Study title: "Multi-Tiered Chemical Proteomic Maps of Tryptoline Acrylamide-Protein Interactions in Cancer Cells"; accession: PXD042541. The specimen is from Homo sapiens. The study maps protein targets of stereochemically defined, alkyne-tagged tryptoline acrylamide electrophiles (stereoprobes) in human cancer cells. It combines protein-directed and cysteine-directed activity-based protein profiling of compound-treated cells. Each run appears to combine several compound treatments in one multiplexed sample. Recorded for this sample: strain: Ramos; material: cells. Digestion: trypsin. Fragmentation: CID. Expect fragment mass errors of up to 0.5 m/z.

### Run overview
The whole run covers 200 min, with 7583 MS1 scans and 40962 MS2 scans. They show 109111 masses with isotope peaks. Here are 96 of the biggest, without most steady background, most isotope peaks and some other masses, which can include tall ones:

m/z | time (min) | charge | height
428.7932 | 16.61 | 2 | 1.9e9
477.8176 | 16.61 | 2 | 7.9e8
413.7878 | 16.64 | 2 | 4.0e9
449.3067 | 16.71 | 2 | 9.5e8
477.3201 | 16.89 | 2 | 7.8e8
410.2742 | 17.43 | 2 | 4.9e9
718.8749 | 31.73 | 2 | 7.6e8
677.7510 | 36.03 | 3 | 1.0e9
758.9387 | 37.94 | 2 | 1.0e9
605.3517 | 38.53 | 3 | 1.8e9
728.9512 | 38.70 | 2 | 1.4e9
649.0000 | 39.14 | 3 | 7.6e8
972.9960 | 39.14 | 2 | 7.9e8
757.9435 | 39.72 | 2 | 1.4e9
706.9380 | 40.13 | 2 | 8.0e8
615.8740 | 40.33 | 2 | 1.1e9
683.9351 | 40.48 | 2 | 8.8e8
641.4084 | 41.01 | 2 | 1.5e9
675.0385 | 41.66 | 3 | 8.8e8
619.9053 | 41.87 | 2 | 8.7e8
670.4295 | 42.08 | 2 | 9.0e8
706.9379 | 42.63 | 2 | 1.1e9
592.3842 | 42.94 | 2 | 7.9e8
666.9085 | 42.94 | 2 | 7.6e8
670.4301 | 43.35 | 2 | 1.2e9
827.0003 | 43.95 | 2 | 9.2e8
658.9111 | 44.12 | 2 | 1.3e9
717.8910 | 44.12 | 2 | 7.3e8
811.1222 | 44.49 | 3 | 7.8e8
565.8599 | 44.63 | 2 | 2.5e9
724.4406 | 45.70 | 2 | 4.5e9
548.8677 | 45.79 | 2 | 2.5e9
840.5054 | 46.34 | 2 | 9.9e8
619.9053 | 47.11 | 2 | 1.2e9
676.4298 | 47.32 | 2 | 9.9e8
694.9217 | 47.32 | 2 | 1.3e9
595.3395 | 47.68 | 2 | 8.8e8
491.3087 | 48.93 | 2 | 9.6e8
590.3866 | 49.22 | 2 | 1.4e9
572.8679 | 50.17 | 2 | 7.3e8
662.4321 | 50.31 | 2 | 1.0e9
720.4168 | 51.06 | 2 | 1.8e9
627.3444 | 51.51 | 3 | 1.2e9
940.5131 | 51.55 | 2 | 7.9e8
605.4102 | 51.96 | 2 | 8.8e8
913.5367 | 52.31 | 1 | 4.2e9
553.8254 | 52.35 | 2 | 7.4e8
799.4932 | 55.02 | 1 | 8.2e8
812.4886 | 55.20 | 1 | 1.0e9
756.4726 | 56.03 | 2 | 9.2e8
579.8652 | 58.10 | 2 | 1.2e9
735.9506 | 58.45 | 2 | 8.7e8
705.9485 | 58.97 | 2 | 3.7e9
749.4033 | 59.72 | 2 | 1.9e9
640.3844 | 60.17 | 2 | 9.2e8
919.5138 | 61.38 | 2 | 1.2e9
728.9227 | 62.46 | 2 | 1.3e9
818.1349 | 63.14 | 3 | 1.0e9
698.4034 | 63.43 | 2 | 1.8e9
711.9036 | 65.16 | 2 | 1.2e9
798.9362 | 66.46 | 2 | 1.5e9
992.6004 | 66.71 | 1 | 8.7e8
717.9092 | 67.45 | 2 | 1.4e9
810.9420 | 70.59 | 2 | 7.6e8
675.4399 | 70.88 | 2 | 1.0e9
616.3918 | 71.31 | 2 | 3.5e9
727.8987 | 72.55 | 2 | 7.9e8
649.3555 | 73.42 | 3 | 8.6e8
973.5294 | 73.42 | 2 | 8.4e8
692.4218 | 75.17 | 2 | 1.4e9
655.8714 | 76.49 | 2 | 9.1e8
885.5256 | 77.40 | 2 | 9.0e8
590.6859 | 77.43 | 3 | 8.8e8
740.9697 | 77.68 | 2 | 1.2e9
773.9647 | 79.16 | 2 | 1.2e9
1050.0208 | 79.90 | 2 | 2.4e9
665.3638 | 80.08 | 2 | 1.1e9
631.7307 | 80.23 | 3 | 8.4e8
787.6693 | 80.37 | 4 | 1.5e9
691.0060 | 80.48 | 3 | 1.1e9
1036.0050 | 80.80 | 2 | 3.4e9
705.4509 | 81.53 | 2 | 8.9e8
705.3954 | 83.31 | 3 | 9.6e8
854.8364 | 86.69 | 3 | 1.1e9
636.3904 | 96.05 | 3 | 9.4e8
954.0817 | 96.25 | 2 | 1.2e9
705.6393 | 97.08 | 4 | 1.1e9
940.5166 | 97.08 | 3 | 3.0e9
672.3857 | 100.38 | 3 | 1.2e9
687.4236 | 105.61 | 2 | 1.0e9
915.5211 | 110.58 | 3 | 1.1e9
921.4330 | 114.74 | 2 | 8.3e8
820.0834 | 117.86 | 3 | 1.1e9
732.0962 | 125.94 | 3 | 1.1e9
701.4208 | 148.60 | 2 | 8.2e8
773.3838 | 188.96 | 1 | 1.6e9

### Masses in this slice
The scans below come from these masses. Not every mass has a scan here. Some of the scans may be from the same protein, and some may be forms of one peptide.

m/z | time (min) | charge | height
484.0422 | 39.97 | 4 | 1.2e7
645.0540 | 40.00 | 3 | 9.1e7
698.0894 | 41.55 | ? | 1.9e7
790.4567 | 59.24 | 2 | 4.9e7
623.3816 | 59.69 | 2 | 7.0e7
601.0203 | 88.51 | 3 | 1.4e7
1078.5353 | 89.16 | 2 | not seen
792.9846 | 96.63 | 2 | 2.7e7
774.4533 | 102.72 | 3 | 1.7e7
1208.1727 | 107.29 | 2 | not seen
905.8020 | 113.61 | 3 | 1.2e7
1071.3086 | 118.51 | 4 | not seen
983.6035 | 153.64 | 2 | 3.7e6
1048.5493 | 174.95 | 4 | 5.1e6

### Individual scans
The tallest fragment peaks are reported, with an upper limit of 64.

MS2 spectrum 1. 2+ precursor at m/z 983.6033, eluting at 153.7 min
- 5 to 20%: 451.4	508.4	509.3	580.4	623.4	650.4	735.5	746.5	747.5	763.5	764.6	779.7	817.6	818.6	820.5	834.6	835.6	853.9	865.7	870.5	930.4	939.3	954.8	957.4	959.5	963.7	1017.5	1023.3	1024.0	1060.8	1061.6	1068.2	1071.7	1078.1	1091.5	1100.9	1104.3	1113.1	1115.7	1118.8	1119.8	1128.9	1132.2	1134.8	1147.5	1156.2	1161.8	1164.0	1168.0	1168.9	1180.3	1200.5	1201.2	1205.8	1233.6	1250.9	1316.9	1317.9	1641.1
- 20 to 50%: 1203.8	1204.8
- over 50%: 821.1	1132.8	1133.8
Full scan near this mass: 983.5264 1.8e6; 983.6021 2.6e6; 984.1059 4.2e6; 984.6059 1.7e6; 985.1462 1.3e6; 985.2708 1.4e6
Candidate: NLVPLLLAPENLVEK[TMTpro] (confident)
From: Atlastin-2 (ATL2, Q8NHH9)
Explained peaks: 1132.8: y7; 1203.8: y8; 820.5: y12 2+; 817.6: b8-NH3; 451.4: y1; 834.6: b8; 763.5: b7; 870.5: y13 2+; 1316.9: y9; 580.4: y2; 746.5: b7-NH3; 764.6: b7 13C; 650.4: b6; 1060.8: b10; 735.5: a7; 1115.7: y7-NH3

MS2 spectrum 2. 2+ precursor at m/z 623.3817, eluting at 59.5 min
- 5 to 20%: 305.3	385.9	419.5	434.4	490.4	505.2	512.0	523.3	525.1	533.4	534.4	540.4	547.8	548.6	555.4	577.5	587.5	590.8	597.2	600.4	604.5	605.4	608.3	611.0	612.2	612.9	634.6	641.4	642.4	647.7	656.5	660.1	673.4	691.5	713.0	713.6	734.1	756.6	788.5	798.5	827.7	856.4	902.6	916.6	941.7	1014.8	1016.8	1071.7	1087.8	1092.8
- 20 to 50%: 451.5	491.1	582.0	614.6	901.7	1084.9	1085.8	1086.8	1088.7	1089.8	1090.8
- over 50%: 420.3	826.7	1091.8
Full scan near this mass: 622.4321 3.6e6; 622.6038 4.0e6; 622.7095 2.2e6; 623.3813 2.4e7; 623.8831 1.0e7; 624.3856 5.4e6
Candidate: [TMTpro]-DLASPLIGR (confident)
From: G2/mitotic-specific cyclin-B2 (CCNB2, O95067)
Explained peaks: 826.7: y8; 420.3: b1; 614.6: prec-H2O 2+; 901.7: b6; 691.5: b4; 604.5: b3; 827.7: y8 13C; 642.4: y6; 1014.8: b7; 673.4: b4-H2O; 713.6: y7; 788.5: b5; 1071.7: b8; 555.4: y5; 533.4: b2; 902.6: b6 13C; 587.5: b3-NH3

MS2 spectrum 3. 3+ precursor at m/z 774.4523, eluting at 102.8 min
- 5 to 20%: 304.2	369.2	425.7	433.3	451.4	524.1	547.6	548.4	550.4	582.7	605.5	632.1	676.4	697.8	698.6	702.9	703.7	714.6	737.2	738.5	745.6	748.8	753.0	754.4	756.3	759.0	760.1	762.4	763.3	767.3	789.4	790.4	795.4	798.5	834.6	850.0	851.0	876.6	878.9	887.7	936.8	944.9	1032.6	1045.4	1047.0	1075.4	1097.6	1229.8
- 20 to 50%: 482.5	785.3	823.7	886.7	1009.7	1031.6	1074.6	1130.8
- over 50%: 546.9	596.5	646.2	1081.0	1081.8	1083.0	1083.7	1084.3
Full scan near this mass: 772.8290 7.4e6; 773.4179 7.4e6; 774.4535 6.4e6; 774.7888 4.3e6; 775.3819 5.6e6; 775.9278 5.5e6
Candidate: [TMTpro]-K[TMTpro]ILEVVNQIQDEER (confident)
From: Endonuclease domain-containing 1 protein (ENDOD1, O94919)
Explained peaks: 546.9: b4 2+; 596.5: b5 2+; 646.2: b6 2+; 1009.7: b12 2+; 1031.6: y8; 1130.8: y9; 823.7: b9 2+; 482.5: b3 2+; 433.3: y3; 767.3: b8 2+; 304.2: y2; 702.9: b7 2+; 548.4: y4; 1229.8: y10; 676.4: y5; 1032.6: y8 13C; 789.4: y6; 878.9: b10-H2O 2+

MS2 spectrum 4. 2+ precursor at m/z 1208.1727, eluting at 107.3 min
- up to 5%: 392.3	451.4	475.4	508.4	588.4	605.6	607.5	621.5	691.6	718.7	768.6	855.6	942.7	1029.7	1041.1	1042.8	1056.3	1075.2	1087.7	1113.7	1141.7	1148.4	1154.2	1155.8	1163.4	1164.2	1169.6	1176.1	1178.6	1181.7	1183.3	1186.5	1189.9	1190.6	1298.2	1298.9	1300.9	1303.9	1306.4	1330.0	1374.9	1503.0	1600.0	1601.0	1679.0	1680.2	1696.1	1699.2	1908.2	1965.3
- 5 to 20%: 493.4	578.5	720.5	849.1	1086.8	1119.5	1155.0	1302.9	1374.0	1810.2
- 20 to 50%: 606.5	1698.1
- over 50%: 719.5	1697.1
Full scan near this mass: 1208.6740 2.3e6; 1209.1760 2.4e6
Candidate: [TMTpro]-STLLPPEASEGSSSFLGK[TMTpro] (confident)
From: Endonuclease domain-containing 1 protein (ENDOD1, O94919)
Explained peaks: 1697.1: y14; 719.5: b4; 1698.1: y14 13C; 606.5: b3; 849.1: y14 2+; 1086.8: y8; 1302.9: y10; 493.4: b2; 578.5: a3; 1810.2: y15; 720.5: b4 13C; 1374.0: y11; 691.6: a4; 1679.0: y14-H2O; 588.4: b3-H2O; 1600.0: y13; 508.4: y2; 1113.7: b8; 1330.0: b10; 1908.2: b16; 1503.0: y12; 451.4: y1; 475.4: b2-H2O; 392.3: b1; 1042.8: b7; 942.7: y6; 1303.9: y10 13C; 855.6: y5; 1965.3: b17; 1601.0: y13 13C; 768.6: y4; 1680.2: y14-H2O 13C; 1374.9: y11 13C; 1029.7: y7; 607.5: b3 13C; 1087.7: y8 13C

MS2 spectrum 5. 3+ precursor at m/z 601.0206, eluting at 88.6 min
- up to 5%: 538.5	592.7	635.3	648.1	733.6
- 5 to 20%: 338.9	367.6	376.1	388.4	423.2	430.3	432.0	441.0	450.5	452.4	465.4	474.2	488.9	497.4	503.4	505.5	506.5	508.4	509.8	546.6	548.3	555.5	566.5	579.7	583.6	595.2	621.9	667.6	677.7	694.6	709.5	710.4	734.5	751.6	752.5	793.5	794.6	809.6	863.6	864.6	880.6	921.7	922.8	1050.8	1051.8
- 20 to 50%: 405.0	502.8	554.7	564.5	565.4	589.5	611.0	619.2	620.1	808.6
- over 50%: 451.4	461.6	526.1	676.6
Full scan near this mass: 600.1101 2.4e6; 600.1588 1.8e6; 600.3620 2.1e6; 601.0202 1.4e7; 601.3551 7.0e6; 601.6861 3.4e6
Candidate: [TMTpro]-LYQVLEGENK[TMTpro] (confident)
From: HAUS augmin-like complex subunit 3 (HAUS3, Q68CZ6)
Explained peaks: 451.4: y1; 461.6: b5 2+; 526.1: b6 2+; 565.4: y2; 554.7: b7 2+; 611.0: y8 2+; 405.0: b4 2+; 808.6: b4; 619.2: b8 2+; 595.2: prec-H2O 3+; 452.4: y1 13C; 921.7: b5; 751.6: y4; 566.5: y2 13C; 809.6: b4 13C; 709.5: b3; 694.6: y3; 1050.8: b6; 432.0: y5-H2O 2+; 922.8: b5 13C; 497.4: y6 2+; 734.5: y4-NH3; 710.4: b3 13C; 880.6: y5; 1051.8: b6 13C; 441.0: y5 2+; 863.6: y5-NH3; 733.6: y4-H2O

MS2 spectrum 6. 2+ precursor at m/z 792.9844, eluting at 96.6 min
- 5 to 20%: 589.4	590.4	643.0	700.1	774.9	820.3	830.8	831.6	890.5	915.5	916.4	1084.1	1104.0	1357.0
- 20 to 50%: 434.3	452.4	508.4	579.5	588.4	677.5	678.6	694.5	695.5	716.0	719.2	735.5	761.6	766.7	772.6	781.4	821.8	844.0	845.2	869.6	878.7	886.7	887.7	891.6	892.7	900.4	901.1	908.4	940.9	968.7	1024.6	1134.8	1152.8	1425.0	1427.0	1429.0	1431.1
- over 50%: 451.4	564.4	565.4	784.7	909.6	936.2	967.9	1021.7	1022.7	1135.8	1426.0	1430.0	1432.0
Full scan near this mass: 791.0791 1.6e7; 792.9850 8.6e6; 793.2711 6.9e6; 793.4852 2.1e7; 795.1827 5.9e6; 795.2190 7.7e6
Candidate: [TMTpro]-EMETLILK[TMTpro] (confident)
From: G2/mitotic-specific cyclin-B2 (CCNB2, O95067)
Explained peaks: 564.4: y2; 451.4: y1; 1021.7: b6; 677.5: y3; 694.5: b3; 908.4: b5; 434.3: b1; 891.6: y5; 452.4: y1 13C; 1134.8: b7; 678.6: y3 13C; 890.5: b5-H2O

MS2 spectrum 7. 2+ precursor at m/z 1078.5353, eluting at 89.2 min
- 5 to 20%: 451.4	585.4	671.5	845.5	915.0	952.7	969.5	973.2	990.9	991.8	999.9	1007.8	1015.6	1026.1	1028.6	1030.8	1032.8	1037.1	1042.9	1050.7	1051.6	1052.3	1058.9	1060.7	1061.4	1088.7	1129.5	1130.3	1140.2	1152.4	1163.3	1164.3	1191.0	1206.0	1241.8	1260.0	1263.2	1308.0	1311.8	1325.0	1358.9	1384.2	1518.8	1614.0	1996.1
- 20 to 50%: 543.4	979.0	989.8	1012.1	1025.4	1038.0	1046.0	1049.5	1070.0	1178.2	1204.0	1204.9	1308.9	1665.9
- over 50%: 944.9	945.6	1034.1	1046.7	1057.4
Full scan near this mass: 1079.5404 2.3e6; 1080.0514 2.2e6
Candidate: [TMTpro]-WFC[Carbamidomethyl]GNVNEQNVLSER (probable)
From: HAUS augmin-like complex subunit 3 (HAUS3, Q68CZ6)
Explained peaks: 1665.9: y14; 1518.8: y13; 585.4: y5-H2O or y10-H2O 2+; 1051.6: b6-NH3; 1358.9: y12; 845.5: y7; 1088.7: y9; 969.5: b5

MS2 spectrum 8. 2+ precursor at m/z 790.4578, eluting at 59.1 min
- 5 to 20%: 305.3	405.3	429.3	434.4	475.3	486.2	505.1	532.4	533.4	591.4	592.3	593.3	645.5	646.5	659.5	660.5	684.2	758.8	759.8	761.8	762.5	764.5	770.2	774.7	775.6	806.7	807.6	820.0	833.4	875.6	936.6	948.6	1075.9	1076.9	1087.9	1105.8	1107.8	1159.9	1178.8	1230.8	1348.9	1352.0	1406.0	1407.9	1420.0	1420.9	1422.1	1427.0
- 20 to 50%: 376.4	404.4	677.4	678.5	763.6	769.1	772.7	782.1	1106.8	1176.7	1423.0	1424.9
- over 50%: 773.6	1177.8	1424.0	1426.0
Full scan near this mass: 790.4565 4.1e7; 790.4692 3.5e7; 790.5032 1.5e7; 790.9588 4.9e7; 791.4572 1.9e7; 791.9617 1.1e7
Candidate: [TMTpro]-VAGLETISTATGR (confident)
From: Delta(14)-sterol reductase TM7SF2 (TM7SF2, O76062)
Explained peaks: 404.4: y4 or b1; 376.4: a1; 1176.7: y12 or b9; 806.7: y8; 1105.8: y11; 645.5: b4; 475.3: b2; 875.6: b6; 1075.9: b8; 532.4: b3; 1230.8: b10-NH3; 1406.0: b12; 1348.9: b11

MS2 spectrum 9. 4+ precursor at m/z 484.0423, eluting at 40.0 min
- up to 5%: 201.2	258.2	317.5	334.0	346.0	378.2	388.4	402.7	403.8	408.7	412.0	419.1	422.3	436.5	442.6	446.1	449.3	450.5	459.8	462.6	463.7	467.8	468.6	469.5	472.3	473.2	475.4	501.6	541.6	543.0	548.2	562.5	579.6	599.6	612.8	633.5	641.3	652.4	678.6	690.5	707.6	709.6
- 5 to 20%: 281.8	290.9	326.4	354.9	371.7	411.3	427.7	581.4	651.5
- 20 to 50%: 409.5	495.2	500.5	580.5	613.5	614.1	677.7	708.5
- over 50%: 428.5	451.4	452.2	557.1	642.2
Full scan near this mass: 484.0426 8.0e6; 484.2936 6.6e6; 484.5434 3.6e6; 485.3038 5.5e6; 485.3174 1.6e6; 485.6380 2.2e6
Candidate: [TMTpro]-HAASTVQILGAEK[TMTpro] (confident)
From: Nucleolar protein 58 (NOP58, Q9Y2X3)
Explained peaks: 642.2: b10 2+; 557.1: b8 2+; 451.4: y1; 613.5: b9 2+; 580.5: y2; 677.7: b11 2+; 500.5: b7 2+; 708.5: y4; 354.9: y4 2+; 326.4: y3 2+; 290.9: y2 2+; 651.5: y3; 709.6: y4 13C; 562.5: y2-H2O; 690.5: y4-H2O; 652.4: y3 13C

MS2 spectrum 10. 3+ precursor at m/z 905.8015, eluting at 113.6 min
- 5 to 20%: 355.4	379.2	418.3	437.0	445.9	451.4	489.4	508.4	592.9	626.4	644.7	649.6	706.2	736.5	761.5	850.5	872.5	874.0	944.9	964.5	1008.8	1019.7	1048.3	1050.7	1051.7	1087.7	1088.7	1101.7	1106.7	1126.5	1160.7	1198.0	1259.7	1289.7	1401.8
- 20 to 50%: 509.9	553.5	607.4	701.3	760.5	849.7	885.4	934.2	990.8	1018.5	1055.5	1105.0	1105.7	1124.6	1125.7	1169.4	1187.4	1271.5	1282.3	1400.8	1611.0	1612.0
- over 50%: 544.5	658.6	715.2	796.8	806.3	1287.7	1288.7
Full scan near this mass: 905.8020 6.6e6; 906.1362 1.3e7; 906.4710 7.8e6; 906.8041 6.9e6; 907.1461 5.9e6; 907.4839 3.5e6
Candidate: [TMTpro]-LAHTYQSPLLYC[Carbamidomethyl]DLEVEGFR (confident)
From: Centromere protein M (CENPM, Q9NSP4)
Explained peaks: 715.2: b10 2+; 658.6: b9 2+; 1287.7: y10; 806.3: y13 2+; 1288.7: y10 13C; 796.8: b11 2+; 1055.5: b15 2+; 553.5: b7 2+; 509.9: b6 2+; 1124.6: y9; 1169.4: b17 2+; 1105.7: b7; 934.2: b13 2+; 1105.0: b16 2+ or y18-H2O 2+; 849.7: y14 2+ or y7; 1271.5: b19 2+; 990.8: b14 2+; 1611.0: y13; 701.3: y11 2+; 1400.8: y11; 607.4: y5; 1401.8: y11 13C; 508.4: y4; 644.7: y10 2+; 626.4: b3; 445.9: b5 2+; 964.5: y8; 736.5: y6; 489.4: b2; 706.2: b10-H2O 2+; 1088.7: b7-NH3; 418.3: b1; 872.5: b5-H2O; 1087.7: b7-H2O; 379.2: y3; 1198.0: b18 2+; 1106.7: b7 13C

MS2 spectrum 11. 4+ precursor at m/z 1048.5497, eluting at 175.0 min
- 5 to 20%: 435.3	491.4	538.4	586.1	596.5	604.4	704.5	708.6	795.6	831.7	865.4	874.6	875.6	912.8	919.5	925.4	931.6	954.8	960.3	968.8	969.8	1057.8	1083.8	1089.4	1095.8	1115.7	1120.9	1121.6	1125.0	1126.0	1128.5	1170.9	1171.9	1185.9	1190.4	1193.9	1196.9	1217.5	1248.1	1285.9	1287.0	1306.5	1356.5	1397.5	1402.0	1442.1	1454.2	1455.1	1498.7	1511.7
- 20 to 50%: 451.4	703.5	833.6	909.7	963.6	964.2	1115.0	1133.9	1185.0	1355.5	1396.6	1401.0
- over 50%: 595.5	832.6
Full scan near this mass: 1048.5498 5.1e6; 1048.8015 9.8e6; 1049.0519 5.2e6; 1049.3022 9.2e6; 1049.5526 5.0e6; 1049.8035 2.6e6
Candidate: [TMTpro]-WLVEPQIDDPNSNLEEAINEAEAITSVNSLGSK[TMTpro] (confident)
From: Endonuclease domain-containing 1 protein (ENDOD1, O94919)
Explained peaks: 832.6: b4; 595.5: y3; 963.6: b14 2+; 1401.0: b9; 1396.6: y24 2+; 703.5: b3; 833.6: b4 13C; 1133.9: y19 2+; 451.4: y1; 909.7: y6; 1185.0: b18 2+; 1170.9: b7; 538.4: y2; 1128.5: b17 2+; 1402.0: b9 13C; 1285.9: b8; 1511.7: y26 2+; 1454.2: y25 2+; 795.6: y5; 708.6: y4; 1095.8: y8; 1190.4: y20 2+; 1306.5: b20 2+; 912.8: y15 2+; 1196.9: y9; 596.5: y3 13C; 1057.8: b6; 1287.0: b8 13C; 604.4: b2; 960.3: y16-H2O 2+; 1442.1: b23 2+; 1171.9: b7 13C; 1083.8: b16-H2O 2+; 704.5: b3 13C; 491.4: b1

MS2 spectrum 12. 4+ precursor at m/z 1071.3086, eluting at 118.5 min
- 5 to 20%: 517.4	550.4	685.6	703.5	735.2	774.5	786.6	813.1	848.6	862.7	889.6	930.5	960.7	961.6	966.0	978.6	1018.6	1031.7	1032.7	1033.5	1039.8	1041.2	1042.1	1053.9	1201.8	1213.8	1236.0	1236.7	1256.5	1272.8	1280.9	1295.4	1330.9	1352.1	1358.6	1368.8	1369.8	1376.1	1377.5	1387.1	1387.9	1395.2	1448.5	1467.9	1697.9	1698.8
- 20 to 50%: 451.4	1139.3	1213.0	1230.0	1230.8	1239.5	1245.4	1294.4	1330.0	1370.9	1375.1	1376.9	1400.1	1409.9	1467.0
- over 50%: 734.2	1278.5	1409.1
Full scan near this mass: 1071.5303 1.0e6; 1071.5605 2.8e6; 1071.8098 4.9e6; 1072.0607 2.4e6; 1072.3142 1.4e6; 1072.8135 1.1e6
Candidate: [TMTpro]-LVGEEEAGFGEC[Carbamidomethyl]DK[TMTpro]FFYAGTPPAGLAADSHVK[TMTpro] (confident)
From: Endonuclease domain-containing 1 protein (ENDOD1, O94919)
Explained peaks: 734.2: y12 2+; 1409.1: b20 2+; 1400.1: b20-H2O 2+ or b20-NH3 2+; 1330.0: b18 2+; 1213.0: b16 2+; 1294.4: b17 2+; 1139.3: b15 2+; 451.4: y1; 1467.0: y12; 862.7: y19 3+; 774.5: y4; 961.6: b6; 1031.7: y7; 550.4: y2; 1369.8: y11; 1358.6: b19 2+; 960.7: y6; 1448.5: b21-H2O 2+; 1467.9: y12 13C; 1697.9: b13; 848.6: y15 2+; 813.1: y14 2+; 1272.8: y10; 889.6: y5; 1236.7: b9; 1698.8: b13 13C; 703.5: b4; 517.4: b2; 1201.8: y9

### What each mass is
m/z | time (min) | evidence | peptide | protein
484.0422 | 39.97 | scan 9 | [TMTpro]-HAASTVQILGAEK[TMTpro] | NOP58
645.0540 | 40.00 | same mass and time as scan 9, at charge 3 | [TMTpro]-HAASTVQILGAEK[TMTpro] | NOP58
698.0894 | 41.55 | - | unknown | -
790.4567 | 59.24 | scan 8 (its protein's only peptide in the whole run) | [TMTpro]-VAGLETISTATGR | TM7SF2 (rests on one peptide)
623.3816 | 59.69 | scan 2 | [TMTpro]-DLASPLIGR | CCNB2
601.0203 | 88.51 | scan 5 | [TMTpro]-LYQVLEGENK[TMTpro] | HAUS3
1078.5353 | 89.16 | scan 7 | [TMTpro]-WFC[Carbamidomethyl]GNVNEQNVLSER | HAUS3
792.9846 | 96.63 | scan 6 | [TMTpro]-EMETLILK[TMTpro] | CCNB2
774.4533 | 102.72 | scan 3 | [TMTpro]-K[TMTpro]ILEVVNQIQDEER | ENDOD1
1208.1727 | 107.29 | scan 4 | [TMTpro]-STLLPPEASEGSSSFLGK[TMTpro] | ENDOD1
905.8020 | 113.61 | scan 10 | [TMTpro]-LAHTYQSPLLYC[Carbamidomethyl]DLEVEGFR | CENPM
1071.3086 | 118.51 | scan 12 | [TMTpro]-LVGEEEAGFGEC[Carbamidomethyl]DK[TMTpro]FFYAGTPPAGLAADSHVK[TMTpro] | ENDOD1
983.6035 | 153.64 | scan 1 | NLVPLLLAPENLVEK[TMTpro] | ATL2
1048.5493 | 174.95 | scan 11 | [TMTpro]-WLVEPQIDDPNSNLEEAINEAEAITSVNSLGSK[TMTpro] | ENDOD1

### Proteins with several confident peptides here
- Scans 2 and 6: 2 peptides of G2/mitotic-specific cyclin-B2 (CCNB2, O95067). These scans cover residues 248-255 and 389-397 of its 398 residues.
- Scans 3, 4, 11 and 12: 4 peptides of Endonuclease domain-containing 1 protein (ENDOD1, O94919). These scans cover residues 23-54, 95-127, 281-294 and 313-330 of its 500 residues.
- Scans 5 and 7: 2 peptides of HAUS augmin-like complex subunit 3 (HAUS3, Q68CZ6). These scans cover residues 42-56 and 451-460 of its 603 residues.